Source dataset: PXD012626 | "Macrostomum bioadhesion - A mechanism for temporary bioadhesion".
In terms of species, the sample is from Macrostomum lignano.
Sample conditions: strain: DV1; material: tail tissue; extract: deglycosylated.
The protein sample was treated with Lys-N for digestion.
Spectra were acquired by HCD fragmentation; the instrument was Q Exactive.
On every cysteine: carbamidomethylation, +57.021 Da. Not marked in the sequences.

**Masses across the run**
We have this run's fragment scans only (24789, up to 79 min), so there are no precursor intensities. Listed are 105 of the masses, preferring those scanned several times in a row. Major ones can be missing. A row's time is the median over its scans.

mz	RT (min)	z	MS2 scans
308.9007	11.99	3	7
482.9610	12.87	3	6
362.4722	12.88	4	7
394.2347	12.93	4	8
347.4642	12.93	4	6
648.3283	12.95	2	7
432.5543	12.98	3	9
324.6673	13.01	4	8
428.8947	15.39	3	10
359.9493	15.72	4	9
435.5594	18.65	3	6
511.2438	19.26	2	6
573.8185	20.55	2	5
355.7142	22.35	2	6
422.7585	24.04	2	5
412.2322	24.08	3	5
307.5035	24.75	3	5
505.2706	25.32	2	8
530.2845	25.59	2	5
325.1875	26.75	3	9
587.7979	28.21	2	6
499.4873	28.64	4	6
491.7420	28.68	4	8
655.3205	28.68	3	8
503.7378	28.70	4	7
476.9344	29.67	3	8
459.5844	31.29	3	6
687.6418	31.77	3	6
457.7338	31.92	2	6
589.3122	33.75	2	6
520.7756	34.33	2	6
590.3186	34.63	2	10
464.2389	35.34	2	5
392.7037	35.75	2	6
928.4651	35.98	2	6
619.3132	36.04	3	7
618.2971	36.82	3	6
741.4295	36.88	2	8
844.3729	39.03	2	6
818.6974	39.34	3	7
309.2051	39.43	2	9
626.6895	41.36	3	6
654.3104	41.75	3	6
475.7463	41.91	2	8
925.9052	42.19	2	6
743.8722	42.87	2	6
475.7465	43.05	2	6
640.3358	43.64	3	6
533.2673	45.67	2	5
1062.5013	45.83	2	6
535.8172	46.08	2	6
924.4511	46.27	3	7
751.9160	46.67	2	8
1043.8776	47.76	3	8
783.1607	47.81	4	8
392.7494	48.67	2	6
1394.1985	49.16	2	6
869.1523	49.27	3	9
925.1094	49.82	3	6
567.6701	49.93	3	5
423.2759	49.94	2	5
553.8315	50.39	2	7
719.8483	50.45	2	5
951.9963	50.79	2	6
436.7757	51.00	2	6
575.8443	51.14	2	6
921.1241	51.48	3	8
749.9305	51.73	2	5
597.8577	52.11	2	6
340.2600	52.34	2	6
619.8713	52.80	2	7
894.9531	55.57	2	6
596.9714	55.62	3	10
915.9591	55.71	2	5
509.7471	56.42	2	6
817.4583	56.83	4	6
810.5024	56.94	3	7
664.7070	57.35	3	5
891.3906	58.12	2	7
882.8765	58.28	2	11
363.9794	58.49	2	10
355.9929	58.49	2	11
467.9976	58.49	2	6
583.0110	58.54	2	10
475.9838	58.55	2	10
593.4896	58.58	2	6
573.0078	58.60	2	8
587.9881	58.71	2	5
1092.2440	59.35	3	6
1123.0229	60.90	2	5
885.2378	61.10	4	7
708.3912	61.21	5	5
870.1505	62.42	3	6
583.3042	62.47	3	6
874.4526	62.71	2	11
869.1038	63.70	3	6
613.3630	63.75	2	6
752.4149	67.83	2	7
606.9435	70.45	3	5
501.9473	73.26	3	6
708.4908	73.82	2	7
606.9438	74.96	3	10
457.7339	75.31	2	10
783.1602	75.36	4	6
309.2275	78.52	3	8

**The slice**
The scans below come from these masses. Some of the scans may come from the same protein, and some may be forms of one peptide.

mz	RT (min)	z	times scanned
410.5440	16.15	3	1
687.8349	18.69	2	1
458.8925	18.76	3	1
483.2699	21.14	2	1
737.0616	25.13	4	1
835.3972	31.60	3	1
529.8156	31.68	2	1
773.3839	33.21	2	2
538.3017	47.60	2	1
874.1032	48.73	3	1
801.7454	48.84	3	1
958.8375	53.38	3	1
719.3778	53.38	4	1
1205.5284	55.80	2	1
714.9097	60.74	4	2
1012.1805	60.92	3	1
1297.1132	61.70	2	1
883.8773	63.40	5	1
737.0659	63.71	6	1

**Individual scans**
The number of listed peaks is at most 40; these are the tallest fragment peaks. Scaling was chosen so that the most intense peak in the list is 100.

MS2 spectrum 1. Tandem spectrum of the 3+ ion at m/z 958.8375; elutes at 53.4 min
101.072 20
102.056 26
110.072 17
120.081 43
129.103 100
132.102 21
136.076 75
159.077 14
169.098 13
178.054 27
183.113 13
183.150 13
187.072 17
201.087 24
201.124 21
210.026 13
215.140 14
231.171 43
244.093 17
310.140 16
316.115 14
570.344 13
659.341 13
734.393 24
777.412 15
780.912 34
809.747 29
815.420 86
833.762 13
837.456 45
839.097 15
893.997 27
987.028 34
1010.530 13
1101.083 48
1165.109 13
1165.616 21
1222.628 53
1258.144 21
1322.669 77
Ranked matches: {"KALEELRSLVAEYRAAGDLDQDAEVL": 0.90}
Marked peaks:
| m/z | ion |
|---|---|
| 132.102 | y1 |
| 231.171 | y2 |
| 570.344 | b10(2+) |
| 987.028 | b18(2+) |
| 1101.083 | b20(2+) |
| 1165.109 | b21(2+) |
| 1222.628 | b22(2+) |
| 1258.144 | b23(2+) |
| 1322.669 | b24(2+) |
| 183.113 | b2-NH3 |
| 244.093 | AGD internal |
| 316.115 | DAE internal |
| 101.072 | imm Q |
| 102.056 | imm E |
| 136.076 | imm Y |
| 1165.616 | b21(2+)+i |

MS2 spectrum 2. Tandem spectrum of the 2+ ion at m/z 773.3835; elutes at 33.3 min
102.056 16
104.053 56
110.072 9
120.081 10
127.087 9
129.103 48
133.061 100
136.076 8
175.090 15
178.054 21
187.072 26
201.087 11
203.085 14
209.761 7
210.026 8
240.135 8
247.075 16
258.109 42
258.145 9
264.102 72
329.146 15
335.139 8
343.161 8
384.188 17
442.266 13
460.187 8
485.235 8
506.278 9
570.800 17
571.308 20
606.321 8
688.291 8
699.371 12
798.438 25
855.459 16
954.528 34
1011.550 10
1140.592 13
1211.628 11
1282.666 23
Ranked matches: {"KEALEQVGVGEAAMN": 0.99}
Marked peaks:
| m/z | ion |
|---|---|
| 133.061 | y1 |
| 264.102 | y2 |
| 335.139 | y3 |
| 258.145 | b2 |
| 442.266 | b4 |
| 571.308 | b5 |
| 699.371 | b6 |
| 798.438 | b7 |
| 855.459 | b8 |
| 954.528 | b9 |
| 1011.550 | b10 |
| 506.278 | b10(2+) |
| 1140.592 | b11 |
| 570.800 | b11(2+) |
| 1211.628 | b12 |
| 606.321 | b12(2+) |
| 1282.666 | b13 |
| 247.075 | y2-NH3 |
| 240.135 | b2-H2O |
| 175.090 | AM-CO internal |
| 187.072 | GE internal |
| 201.087 | EA internal |
| 203.085 | AM internal |
| 258.109 | EQ internal |
| 329.146 | GEAA internal |
| 343.161 | GVGE internal |
| 102.056 | imm E |
| 104.053 | imm M |

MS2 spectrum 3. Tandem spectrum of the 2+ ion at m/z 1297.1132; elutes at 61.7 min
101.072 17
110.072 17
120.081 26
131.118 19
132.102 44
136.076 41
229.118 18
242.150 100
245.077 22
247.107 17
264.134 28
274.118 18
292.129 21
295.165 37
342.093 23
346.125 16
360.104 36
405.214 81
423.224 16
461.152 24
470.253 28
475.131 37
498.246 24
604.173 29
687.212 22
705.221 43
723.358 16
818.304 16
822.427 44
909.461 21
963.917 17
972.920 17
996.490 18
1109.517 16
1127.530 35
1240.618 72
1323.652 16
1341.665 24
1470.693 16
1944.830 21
Ranked matches: {"FVNHPQVSSMLTEDDEDILQYL": 0.99}
Marked peaks:
| m/z | ion |
|---|---|
| 132.102 | y1 |
| 295.165 | y2 |
| 423.224 | y3 |
| 498.246 | b4 |
| 723.358 | b6 |
| 822.427 | b7 |
| 909.461 | b8 |
| 996.490 | b9 |
| 1127.530 | b10 |
| 1240.618 | b11 |
| 1341.665 | b12 |
| 1470.693 | b13 |
| 1944.830 | b17 |
| 972.920 | b17(2+) |
| 405.214 | y3-H2O |
| 1109.517 | b10-H2O |
| 1323.652 | b12-H2O |
| 963.917 | b17-H2O(2+) |
| 470.253 | a4 |
| 229.118 | DI internal |
| 242.150 | LQ internal |
| 245.077 | ED internal |
| 264.134 | QY-CO internal |
| 292.129 | QY internal |
| 342.093 | EDD-H2O internal |
| 346.125 | TED internal |
| 360.104 | EDD internal |
| 461.152 | TEDD internal |
| 475.131 | DDED internal |
| 101.072 | imm Q |
| 110.072 | imm H |
| 120.081 | imm F |
| 136.076 | imm Y |

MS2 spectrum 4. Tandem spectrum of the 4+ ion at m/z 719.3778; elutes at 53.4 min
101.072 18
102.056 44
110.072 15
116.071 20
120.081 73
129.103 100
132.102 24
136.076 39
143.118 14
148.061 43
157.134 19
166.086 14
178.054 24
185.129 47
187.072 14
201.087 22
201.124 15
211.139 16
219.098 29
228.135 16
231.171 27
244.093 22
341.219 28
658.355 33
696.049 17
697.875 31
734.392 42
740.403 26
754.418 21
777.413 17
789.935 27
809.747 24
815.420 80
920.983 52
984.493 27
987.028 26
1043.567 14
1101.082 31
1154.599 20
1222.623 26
Same neutral mass as scan 1, in a different charge state and at about the same time. Recurring here: that scan's b18(2+), b20(2+), b22(2+), y1 and y2.
Ranked matches: {"KALEELRSLVAEYRAAGDLDQDAEVL": 0.60}
Marked peaks:
| m/z | ion |
|---|---|
| 132.102 | y1 |
| 231.171 | y2 |
| 987.028 | b18(2+) |
| 658.355 | b18(3+) |
| 1043.567 | b19(2+) |
| 696.049 | b19(3+) |
| 1101.082 | b20(2+) |
| 734.392 | b20(3+) |
| 1222.623 | b22(2+) |
| 815.420 | b22(3+) |
| 244.093 | AGD internal |
| 101.072 | imm Q |
| 102.056 | imm E |
| 136.076 | imm Y |

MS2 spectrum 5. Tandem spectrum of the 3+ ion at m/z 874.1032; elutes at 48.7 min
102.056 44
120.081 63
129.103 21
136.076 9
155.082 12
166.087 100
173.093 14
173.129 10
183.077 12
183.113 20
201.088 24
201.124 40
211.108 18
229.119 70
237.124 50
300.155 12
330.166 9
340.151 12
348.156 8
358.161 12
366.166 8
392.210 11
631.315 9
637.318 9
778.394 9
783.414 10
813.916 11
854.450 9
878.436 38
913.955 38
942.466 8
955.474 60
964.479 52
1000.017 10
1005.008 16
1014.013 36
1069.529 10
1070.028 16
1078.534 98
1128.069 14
Ranked matches: {"KAQQAANAATDELSRAEATVEVEAF": 0.99}
Marked peaks:
| m/z | ion |
|---|---|
| 166.087 | y1 |
| 237.124 | y2 |
| 366.166 | y3 |
| 783.414 | b8 |
| 392.210 | b8(2+) |
| 854.450 | b9 |
| 778.394 | b15(2+) |
| 813.916 | b16(2+) |
| 878.436 | b17(2+) |
| 913.955 | b18(2+) |
| 964.479 | b19(2+) |
| 1014.013 | b20(2+) |
| 1078.534 | b21(2+) |
| 1128.069 | b22(2+) |
| 348.156 | y3-H2O |
| 183.113 | b2-NH3 |
| 955.474 | b19-H2O(2+) |
| 1005.008 | b20-H2O(2+) |
| 1069.529 | b21-H2O(2+) |
| 1070.028 | b21-NH3(2+) |
| 155.082 | AT-H2O internal |
| 173.093 | AT internal |
| 173.129 | LS-CO internal |
| 183.077 | AE-H2O internal |
| 201.088 | AE internal |
| 201.124 | LS internal |
| 211.108 | VE-H2O internal |
| 229.119 | VE internal |
| 300.155 | VEA internal |
| 330.166 | ELS internal |
| 340.151 | DEL-H2O internal |
| 358.161 | DEL internal |
| 102.056 | imm E |
| 120.081 | imm F |

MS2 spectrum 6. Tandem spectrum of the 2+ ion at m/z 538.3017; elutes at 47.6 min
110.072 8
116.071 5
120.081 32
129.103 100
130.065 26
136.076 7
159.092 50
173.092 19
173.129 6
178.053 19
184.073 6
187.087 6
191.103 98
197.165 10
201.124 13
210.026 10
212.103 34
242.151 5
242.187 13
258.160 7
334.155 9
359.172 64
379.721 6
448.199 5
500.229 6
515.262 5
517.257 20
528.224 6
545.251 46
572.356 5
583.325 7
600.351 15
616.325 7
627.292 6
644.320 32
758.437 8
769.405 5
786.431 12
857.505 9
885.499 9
Ranked matches: {"KIPNFWVTA": 0.99}
Marked peaks:
| m/z | ion |
|---|---|
| 191.103 | y2 |
| 242.187 | b2 |
| 600.351 | b5 |
| 786.431 | b6 |
| 885.499 | b7 |
| 173.092 | y2-H2O |
| 583.325 | b5-NH3 |
| 769.405 | b6-NH3 |
| 572.356 | a5 |
| 758.437 | a6 |
| 857.505 | a7 |
| 359.172 | PNF internal |
| 448.199 | NFW internal |
| 545.251 | PNFW internal |
| 644.320 | PNFWV internal |
| 120.081 | imm F |
| 159.092 | imm W |

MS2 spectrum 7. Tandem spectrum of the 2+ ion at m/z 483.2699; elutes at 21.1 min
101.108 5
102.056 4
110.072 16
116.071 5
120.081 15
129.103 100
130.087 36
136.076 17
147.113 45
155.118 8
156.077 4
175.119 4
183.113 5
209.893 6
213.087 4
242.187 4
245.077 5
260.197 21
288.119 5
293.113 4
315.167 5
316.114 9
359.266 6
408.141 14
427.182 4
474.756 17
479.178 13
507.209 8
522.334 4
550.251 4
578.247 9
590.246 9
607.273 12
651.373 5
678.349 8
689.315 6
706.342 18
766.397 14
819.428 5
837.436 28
Ranked matches: {"KADEYVIK": 0.99}
Marked peaks:
| m/z | ion |
|---|---|
| 147.113 | y1 |
| 260.197 | y2 |
| 359.266 | y3 |
| 522.334 | y4 |
| 651.373 | y5 |
| 766.397 | y6 |
| 837.436 | y7 |
| 315.167 | b3 |
| 607.273 | b5 |
| 706.342 | b6 |
| 819.428 | b7 |
| 129.103 | y1-H2O |
| 130.087 | y1-NH3 |
| 242.187 | y2-H2O |
| 183.113 | b2-NH3 |
| 427.182 | b4-NH3 |
| 590.246 | b5-NH3 |
| 689.315 | b6-NH3 |
| 101.108 | a1 |
| 678.349 | a6 |
| 474.756 | parent-NH3(2+) |
| 245.077 | DE internal |
| 293.113 | EY internal |
| 316.114 | ADE internal |
| 408.141 | DEY internal |
| 479.178 | ADEY internal |
| 507.209 | DEYV internal |
| 102.056 | imm E |
| 136.076 | imm Y |

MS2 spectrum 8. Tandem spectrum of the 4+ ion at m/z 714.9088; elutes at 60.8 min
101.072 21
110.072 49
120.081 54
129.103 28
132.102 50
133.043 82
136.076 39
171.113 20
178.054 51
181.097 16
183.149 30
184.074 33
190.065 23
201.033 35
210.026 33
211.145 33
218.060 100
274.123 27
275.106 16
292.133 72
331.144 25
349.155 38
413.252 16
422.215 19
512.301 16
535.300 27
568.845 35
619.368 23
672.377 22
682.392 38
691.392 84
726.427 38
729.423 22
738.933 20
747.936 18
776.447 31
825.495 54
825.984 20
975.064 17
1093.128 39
Ranked matches: {"KVRQVDVPTLTGSIGVLANHVPLLGCL": 0.99}
Marked peaks:
| m/z | ion |
|---|---|
| 132.102 | y1 |
| 292.133 | y2 |
| 349.155 | y3 |
| 672.377 | y6 |
| 726.427 | b6 |
| 825.495 | b7 |
| 413.252 | b7(2+) |
| 512.301 | b9(2+) |
| 568.845 | b10(2+) |
| 619.368 | b11(2+) |
| 691.392 | b13(2+) |
| 747.936 | b14(2+) |
| 776.447 | b15(2+) |
| 825.984 | b16(2+) |
| 975.064 | b19(2+) |
| 1093.128 | b21(2+) |
| 274.123 | y2-H2O |
| 331.144 | y3-H2O |
| 211.145 | b2-NH3 |
| 682.392 | b13-H2O(2+) |
| 738.933 | b14-H2O(2+) |
| 171.113 | IG internal |
| 190.065 | GC-CO internal |
| 218.060 | GC internal |
| 422.215 | ANHV internal |
| 101.072 | imm Q |
| 110.072 | imm H |
| 133.043 | imm C(cam) |

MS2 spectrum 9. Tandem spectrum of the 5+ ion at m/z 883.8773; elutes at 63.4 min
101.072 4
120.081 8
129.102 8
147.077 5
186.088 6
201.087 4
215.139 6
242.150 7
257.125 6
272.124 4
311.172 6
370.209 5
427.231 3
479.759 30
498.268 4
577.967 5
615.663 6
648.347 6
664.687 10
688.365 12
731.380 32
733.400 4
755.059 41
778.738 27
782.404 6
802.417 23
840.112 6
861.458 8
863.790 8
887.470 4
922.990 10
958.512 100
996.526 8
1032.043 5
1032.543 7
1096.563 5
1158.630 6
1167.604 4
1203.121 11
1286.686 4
Ranked matches: {"KSLECQLVDFLARGRCRIAPLLSPIVYKDEVHLMQLF": 0.60}
Marked peaks:
| m/z | ion |
|---|---|
| 887.470 | y7 |
| 577.967 | y14(3+) |
| 958.512 | b8 |
| 479.759 | b8(2+) |
| 101.072 | imm Q |
| 120.081 | imm F |

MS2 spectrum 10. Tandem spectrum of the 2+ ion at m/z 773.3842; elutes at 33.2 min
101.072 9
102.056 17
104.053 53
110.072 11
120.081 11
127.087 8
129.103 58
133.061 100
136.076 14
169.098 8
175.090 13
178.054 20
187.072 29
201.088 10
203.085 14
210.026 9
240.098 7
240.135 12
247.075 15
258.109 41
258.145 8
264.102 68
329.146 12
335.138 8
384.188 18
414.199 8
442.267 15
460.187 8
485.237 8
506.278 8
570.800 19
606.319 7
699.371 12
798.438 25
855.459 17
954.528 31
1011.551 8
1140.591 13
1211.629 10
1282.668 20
Same precursor as scan 2 and at about the same time. The peaks in common include scan 2's b11, b11(2+), b12, b12(2+), b13, y1, y2 and y3.
Ranked matches: {"KEALEQVGVGEAAMN": 0.99}
Marked peaks:
| m/z | ion |
|---|---|
| 133.061 | y1 |
| 264.102 | y2 |
| 335.138 | y3 |
| 258.145 | b2 |
| 442.267 | b4 |
| 699.371 | b6 |
| 798.438 | b7 |
| 855.459 | b8 |
| 954.528 | b9 |
| 1011.551 | b10 |
| 506.278 | b10(2+) |
| 1140.591 | b11 |
| 570.800 | b11(2+) |
| 1211.629 | b12 |
| 606.319 | b12(2+) |
| 1282.668 | b13 |
| 247.075 | y2-NH3 |
| 240.135 | b2-H2O |
| 175.090 | AM-CO internal |
| 187.072 | GE internal |
| 201.088 | EA internal |
| 203.085 | AM internal |
| 240.098 | EQ-H2O internal |
| 258.109 | EQ internal |
| 329.146 | GEAA internal |
| 414.199 | EQVG internal |
| 101.072 | imm Q |
| 102.056 | imm E |
| 104.053 | imm M |

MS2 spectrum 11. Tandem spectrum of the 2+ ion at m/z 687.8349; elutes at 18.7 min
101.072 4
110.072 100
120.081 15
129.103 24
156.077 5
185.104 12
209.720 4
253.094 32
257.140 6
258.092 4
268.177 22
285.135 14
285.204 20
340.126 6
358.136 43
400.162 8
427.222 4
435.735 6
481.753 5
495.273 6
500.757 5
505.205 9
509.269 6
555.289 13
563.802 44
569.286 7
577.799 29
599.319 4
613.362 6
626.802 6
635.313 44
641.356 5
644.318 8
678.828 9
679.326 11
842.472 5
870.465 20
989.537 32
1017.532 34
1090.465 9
Ranked matches: {"KRPCVTQFHDS": 0.99}
Marked peaks:
| m/z | ion |
|---|---|
| 358.136 | y3 |
| 505.205 | y4 |
| 1090.465 | y9 |
| 285.204 | b2 |
| 641.356 | b5 |
| 870.465 | b7 |
| 435.735 | b7(2+) |
| 1017.532 | b8 |
| 509.269 | b8(2+) |
| 577.799 | b9(2+) |
| 635.313 | b10(2+) |
| 340.126 | y3-H2O |
| 268.177 | b2-NH3 |
| 427.222 | b7-NH3(2+) |
| 500.757 | b8-NH3(2+) |
| 569.286 | b9-NH3(2+) |
| 626.802 | b10-NH3(2+) |
| 613.362 | a5 |
| 842.472 | a7 |
| 989.537 | a8 |
| 678.828 | parent-H2O(2+) |
| 679.326 | parent-NH3(2+) |
| 253.094 | HD internal |
| 257.140 | FH-CO internal |
| 258.092 | PC internal |
| 285.135 | FH internal |
| 400.162 | FHD internal |
| 101.072 | imm Q |
| 110.072 | imm H |
| 120.081 | imm F |

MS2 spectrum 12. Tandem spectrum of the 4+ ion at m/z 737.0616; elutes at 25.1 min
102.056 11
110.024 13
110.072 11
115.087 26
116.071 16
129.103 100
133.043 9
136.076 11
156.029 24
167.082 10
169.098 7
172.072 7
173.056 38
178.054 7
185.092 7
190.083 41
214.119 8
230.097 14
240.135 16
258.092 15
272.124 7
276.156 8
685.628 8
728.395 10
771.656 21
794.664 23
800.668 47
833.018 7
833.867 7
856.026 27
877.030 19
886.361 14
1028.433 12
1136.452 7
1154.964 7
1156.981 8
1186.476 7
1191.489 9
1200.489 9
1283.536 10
Ranked matches: {"KEGYTGANCERERDICDEESPCVNG": 0.90}
Marked peaks:
| m/z | ion |
|---|---|
| 190.083 | y2 |
| 833.867 | b14(2+) |
| 685.628 | b17(3+) |
| 1156.981 | b19(2+) |
| 771.656 | b19(3+) |
| 1200.489 | b20(2+) |
| 800.668 | b20(3+) |
| 833.018 | b21(3+) |
| 886.361 | b22(3+) |
| 172.072 | y2-H2O |
| 173.056 | y2-NH3 |
| 272.124 | y3-NH3 |
| 240.135 | b2-H2O |
| 1191.489 | b20-H2O(2+) |
| 102.056 | imm E |
| 133.043 | imm C(cam) |
| 136.076 | imm Y |

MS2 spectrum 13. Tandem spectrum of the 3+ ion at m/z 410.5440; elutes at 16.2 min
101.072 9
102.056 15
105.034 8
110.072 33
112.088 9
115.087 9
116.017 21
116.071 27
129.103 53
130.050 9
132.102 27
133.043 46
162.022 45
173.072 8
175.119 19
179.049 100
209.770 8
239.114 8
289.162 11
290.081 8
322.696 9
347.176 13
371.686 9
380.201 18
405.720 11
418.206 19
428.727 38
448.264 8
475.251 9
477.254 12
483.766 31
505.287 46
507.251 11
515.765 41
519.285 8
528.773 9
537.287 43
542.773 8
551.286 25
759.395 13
Ranked matches: {"KKMHGEVLQC": 0.75}
Marked peaks:
| m/z | ion |
|---|---|
| 179.049 | y1 |
| 129.103 | b2(2+) |
| 405.720 | b7(2+) |
| 290.081 | y2-NH3 |
| 347.176 | b6-H2O(2+) |
| 101.072 | imm Q |
| 102.056 | imm E |
| 110.072 | imm H |
| 133.043 | imm C(cam) |

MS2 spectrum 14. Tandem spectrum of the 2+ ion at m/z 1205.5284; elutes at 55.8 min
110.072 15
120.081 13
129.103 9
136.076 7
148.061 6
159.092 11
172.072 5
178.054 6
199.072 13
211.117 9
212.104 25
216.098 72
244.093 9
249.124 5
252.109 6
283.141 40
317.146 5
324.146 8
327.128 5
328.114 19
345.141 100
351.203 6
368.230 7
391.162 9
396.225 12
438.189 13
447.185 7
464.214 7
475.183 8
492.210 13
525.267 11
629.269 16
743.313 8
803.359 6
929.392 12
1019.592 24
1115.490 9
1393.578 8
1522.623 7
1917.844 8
Ranked matches: no reliable match

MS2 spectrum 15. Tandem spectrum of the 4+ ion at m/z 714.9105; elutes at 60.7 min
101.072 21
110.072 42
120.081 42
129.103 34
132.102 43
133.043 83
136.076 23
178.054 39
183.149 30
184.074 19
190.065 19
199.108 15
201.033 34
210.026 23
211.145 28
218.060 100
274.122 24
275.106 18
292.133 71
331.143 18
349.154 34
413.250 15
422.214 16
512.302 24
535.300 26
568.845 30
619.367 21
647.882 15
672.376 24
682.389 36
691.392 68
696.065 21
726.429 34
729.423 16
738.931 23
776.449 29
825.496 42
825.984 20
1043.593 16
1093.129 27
The same precursor as scan 8 and at about the same time. Shared peaks include scan 8's b13(2+), b15(2+), b16(2+), b21(2+), y1, y2, y3 and y6.
Ranked matches: {"KVRQVDVPTLTGSIGVLANHVPLLGCL": 0.99}
Marked peaks:
| m/z | ion |
|---|---|
| 132.102 | y1 |
| 292.133 | y2 |
| 349.154 | y3 |
| 672.376 | y6 |
| 726.429 | b6 |
| 825.496 | b7 |
| 413.250 | b7(2+) |
| 512.302 | b9(2+) |
| 568.845 | b10(2+) |
| 619.367 | b11(2+) |
| 647.882 | b12(2+) |
| 691.392 | b13(2+) |
| 776.449 | b15(2+) |
| 825.984 | b16(2+) |
| 1043.593 | b20(2+) |
| 696.065 | b20(3+) |
| 1093.129 | b21(2+) |
| 274.122 | y2-H2O |
| 331.143 | y3-H2O |
| 211.145 | b2-NH3 |
| 682.389 | b13-H2O(2+) |
| 738.931 | b14-H2O(2+) |
| 190.065 | GC-CO internal |
| 199.108 | PT internal |
| 218.060 | GC internal |
| 422.214 | ANHV internal |
| 101.072 | imm Q |
| 110.072 | imm H |
| 133.043 | imm C(cam) |

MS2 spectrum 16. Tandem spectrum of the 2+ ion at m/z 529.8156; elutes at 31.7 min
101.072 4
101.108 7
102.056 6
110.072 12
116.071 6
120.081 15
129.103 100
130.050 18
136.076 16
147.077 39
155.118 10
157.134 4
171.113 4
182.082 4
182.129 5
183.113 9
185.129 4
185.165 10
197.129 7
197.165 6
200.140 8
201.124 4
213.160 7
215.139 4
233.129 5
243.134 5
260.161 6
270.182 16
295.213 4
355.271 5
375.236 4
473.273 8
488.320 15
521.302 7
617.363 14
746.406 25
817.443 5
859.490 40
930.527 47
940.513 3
Ranked matches: {"KALEELRSL": 0.99}
Marked peaks:
| m/z | ion |
|---|---|
| 375.236 | y3 |
| 488.320 | y4 |
| 617.363 | y5 |
| 746.406 | y6 |
| 859.490 | y7 |
| 930.527 | y8 |
| 200.140 | b2 |
| 201.124 | y2-H2O |
| 182.129 | b2-H2O |
| 183.113 | b2-NH3 |
| 295.213 | b3-H2O |
| 101.108 | a1 |
| 521.302 | parent-NH3(2+) |
| 102.056 | imm E |

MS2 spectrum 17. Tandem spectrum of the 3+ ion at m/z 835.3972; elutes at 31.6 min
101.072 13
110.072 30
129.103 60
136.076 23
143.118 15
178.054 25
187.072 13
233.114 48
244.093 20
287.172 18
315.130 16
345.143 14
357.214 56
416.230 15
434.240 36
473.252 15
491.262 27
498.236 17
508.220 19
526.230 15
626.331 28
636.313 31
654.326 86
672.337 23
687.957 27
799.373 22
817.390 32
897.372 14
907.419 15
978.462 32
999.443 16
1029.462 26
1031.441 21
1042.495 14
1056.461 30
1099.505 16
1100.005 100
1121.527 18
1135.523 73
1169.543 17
Ranked matches: {"KLDPNSGDGDGITEQ[Deamidated]ERAAQDAVD with an M+2 precursor": 0.85}
Marked peaks:
| m/z | ion |
|---|---|
| 233.114 | y2 |
| 357.214 | b3 |
| 999.443 | b10 |
| 1056.461 | b11 |
| 1169.543 | b12 |
| 907.419 | b17(2+) |
| 978.462 | b19(2+) |
| 1042.495 | b20(2+) |
| 1100.005 | b21(2+) |
| 1135.523 | b22(2+) |
| 315.130 | AQD internal |
| 101.072 | imm Q |

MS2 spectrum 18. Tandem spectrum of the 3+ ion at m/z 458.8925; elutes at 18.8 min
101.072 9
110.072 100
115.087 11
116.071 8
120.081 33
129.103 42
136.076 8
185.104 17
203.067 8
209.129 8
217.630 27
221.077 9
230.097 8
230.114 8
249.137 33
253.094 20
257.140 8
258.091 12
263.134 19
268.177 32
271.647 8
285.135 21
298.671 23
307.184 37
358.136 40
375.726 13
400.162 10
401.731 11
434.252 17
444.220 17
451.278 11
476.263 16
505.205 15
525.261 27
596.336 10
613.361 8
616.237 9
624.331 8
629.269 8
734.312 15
Ranked matches: {"KRPCVTQFHDS": 0.99}
Marked peaks:
| m/z | ion |
|---|---|
| 221.077 | y2 |
| 358.136 | y3 |
| 505.205 | y4 |
| 734.312 | y6 |
| 271.647 | b4(2+) |
| 203.067 | y2-H2O |
| 616.237 | y5-NH3 |
| 268.177 | b2-NH3 |
| 525.261 | b4-NH3 |
| 263.134 | b4-NH3(2+) |
| 624.331 | b5-NH3 |
| 230.097 | PC-CO internal |
| 230.114 | TQ internal |
| 253.094 | HD internal |
| 257.140 | FH-CO internal |
| 258.091 | PC internal |
| 285.135 | FH internal |
| 400.162 | FHD internal |
| 101.072 | imm Q |
| 110.072 | imm H |
| 120.081 | imm F |

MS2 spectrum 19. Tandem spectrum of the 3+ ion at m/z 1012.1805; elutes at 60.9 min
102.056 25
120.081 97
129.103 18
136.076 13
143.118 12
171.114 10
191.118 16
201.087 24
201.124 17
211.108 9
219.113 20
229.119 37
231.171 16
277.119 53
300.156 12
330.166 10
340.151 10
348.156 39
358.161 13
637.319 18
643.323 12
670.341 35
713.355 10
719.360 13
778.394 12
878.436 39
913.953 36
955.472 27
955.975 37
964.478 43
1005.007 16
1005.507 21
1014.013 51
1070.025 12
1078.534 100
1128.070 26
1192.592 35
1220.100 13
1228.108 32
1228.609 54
Ranked matches: {"KAQQAANAATDELSRAEATVEVEAFEAVI with an M+2 precursor": 0.90}
Marked peaks:
| m/z | ion |
|---|---|
| 231.171 | y2 |
| 778.394 | y7 |
| 878.436 | b17(2+) |
| 913.953 | b18(2+) |
| 964.478 | b19(2+) |
| 1014.013 | b20(2+) |
| 1078.534 | b21(2+) |
| 1128.070 | b22(2+) |
| 1192.592 | b23(2+) |
| 1228.108 | b24(2+) |
| 955.472 | b19-H2O(2+) |
| 1005.007 | b20-H2O(2+) |
| 1070.025 | b21-NH3(2+) |
| 1005.507 | parent-H2O(3+) |
| 143.118 | AV-CO internal |
| 171.114 | AV internal |
| 191.118 | AF-CO internal |
| 201.087 | AE internal |
| 201.124 | LS internal |
| 211.108 | VE-H2O internal |
| 219.113 | AF internal |
| 229.119 | VE internal |
| 277.119 | FE internal |
| 300.156 | VEA internal |
| 330.166 | ELS internal |
| 340.151 | DEL-H2O internal |
| 348.156 | EAF internal |
| 358.161 | DEL internal |
| 102.056 | imm E |
| 120.081 | imm F |
| 955.975 | b19-H2O(2+)+i |
| 1228.609 | b24(2+)+i |

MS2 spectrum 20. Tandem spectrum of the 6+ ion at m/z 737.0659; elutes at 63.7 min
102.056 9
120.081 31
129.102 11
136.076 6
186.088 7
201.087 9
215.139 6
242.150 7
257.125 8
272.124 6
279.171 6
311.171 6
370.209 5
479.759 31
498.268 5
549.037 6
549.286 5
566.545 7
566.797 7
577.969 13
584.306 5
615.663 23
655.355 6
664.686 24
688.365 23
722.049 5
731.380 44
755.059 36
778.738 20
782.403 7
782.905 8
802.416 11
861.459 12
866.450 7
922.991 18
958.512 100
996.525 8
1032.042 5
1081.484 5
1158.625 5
Ranked matches: {"KSLECQLVDFLARGRCRIAPLLSPIVYKDEVHLMQLF with an M+2 precursor": 0.35, "KSLECQLVDFLARGRCRIAPLLSPIVYKDEVHLMQ[Deamidated]LF with an M+1 precursor": 0.15, "KSLECQ[Deamidated]LVDFLARGRCRIAPLLSPIVYKDEVHLMQLF with an M+1 precursor": 0.10}
Marked peaks for the first candidate:
| m/z | ion |
|---|---|
| 279.171 | y2 |
| 866.450 | y14(2+) |
| 577.969 | y14(3+) |
| 958.512 | b8 |
| 479.759 | b8(2+) |
| 102.056 | imm E |
| 120.081 | imm F |
| 136.076 | imm Y |

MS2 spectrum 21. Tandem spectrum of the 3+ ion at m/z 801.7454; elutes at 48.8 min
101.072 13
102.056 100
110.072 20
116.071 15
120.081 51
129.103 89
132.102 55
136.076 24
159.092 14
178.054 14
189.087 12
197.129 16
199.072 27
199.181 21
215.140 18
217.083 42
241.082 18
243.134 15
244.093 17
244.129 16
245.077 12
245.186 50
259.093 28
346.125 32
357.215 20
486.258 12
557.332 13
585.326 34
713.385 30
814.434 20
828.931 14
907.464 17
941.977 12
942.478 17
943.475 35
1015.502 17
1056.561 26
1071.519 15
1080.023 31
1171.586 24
Ranked matches: {"KIDEVQTEIDKLNESASEEIL": 0.99}
Marked peaks:
| m/z | ion |
|---|---|
| 132.102 | y1 |
| 245.186 | y2 |
| 357.215 | b3 |
| 486.258 | b4 |
| 585.326 | b5 |
| 713.385 | b6 |
| 814.434 | b7 |
| 943.475 | b8 |
| 1056.561 | b9 |
| 1171.586 | b10 |
| 907.464 | b16(2+) |
| 1015.502 | b18(2+) |
| 1080.023 | b19(2+) |
| 941.977 | b17-H2O(2+) |
| 1071.519 | b19-NH3(2+) |
| 557.332 | a5 |
| 346.125 | SEE internal |
| 101.072 | imm Q |
| 102.056 | imm E |
| 942.478 | b17-H2O(2+)+i |

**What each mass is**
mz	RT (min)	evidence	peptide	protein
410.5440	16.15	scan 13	KKMHGEVLQC (uncertain)	Large ribosomal subunit protein eL20 (A0A267G200), if the peptide is right
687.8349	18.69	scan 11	KRPCVTQFHDS	Large ribosomal subunit protein eL20 (A0A267G200)
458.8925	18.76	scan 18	KRPCVTQFHDS	Large ribosomal subunit protein eL20 (A0A267G200)
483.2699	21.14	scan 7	KADEYVIK	Tubulin-specific chaperone A (A0A267DM21)
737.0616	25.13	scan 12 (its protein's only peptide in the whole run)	KEGYTGANCERERDICDEESPCVNG	Cubilin (A0A267F135) (rests on one peptide)
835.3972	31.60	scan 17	KLDPNSGDGDGITEQ[Deamidated]ERAAQDAVD with an M+2 precursor	Uncharacterized protein (A0A267GGF7)
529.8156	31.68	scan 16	KALEELRSL	Tubulin-specific chaperone A (A0A267DM21)
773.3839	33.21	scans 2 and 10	KEALEQVGVGEAAMN	Tubulin-specific chaperone A (A0A267DM21)
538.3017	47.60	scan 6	KIPNFWVTA	Uncharacterized protein (A0A267GGF7)
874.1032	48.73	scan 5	KAQQAANAATDELSRAEATVEVEAF	F-ATPase delta subunit (A0A267ERI7)
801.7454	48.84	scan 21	KIDEVQTEIDKLNESASEEIL	Uncharacterized protein (A0A267GGF7)
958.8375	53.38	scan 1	KALEELRSLVAEYRAAGDLDQDAEVL	Tubulin-specific chaperone A (A0A267DM21)
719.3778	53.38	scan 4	KALEELRSLVAEYRAAGDLDQDAEVL (uncertain)	Tubulin-specific chaperone A (A0A267DM21), if the peptide is right
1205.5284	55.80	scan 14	unlabelled	-
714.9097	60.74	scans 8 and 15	KVRQVDVPTLTGSIGVLANHVPLLGCL	F-ATPase delta subunit (A0A267ERI7)
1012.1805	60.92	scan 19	KAQQAANAATDELSRAEATVEVEAFEAVI with an M+2 precursor	F-ATPase delta subunit (A0A267ERI7)
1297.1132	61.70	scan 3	FVNHPQVSSMLTEDDEDILQYL	Uncharacterized protein (A0A267GGF7)
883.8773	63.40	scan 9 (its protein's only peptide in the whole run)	KSLECQLVDFLARGRCRIAPLLSPIVYKDEVHLMQLF (uncertain)	RING-type domain-containing protein (A0A1I8GD15), if the peptide is right (rests on one peptide)
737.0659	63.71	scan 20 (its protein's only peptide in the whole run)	KSLECQLVDFLARGRCRIAPLLSPIVYKDEVHLMQLF with an M+2 precursor (only a guess)	RING-type domain-containing protein (A0A1I8GD15), if the peptide is right (rests on one peptide)

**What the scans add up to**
- Scans 1, 2, 7, 10 and 16: 4 peptides of Tubulin-specific chaperone A (BOX15_Mlig003020g2, A0A267DM21). These scans cover residues 45-52 and 74-114 of its 114 residues. Scan 4 may belong here too.
- Scans 3, 6, 17 and 21: 4 peptides of Uncharacterized protein (BOX15_Mlig010269g1, A0A267GGF7). These scans cover residues 8-52 and 75-105 of its 259 residues.
- Scans 5, 8, 15 and 19: 3 peptides of F-ATPase delta subunit (BOX15_Mlig029582g4, A0A267ERI7). These scans cover residues 271-297 and 353-381 of its 388 residues.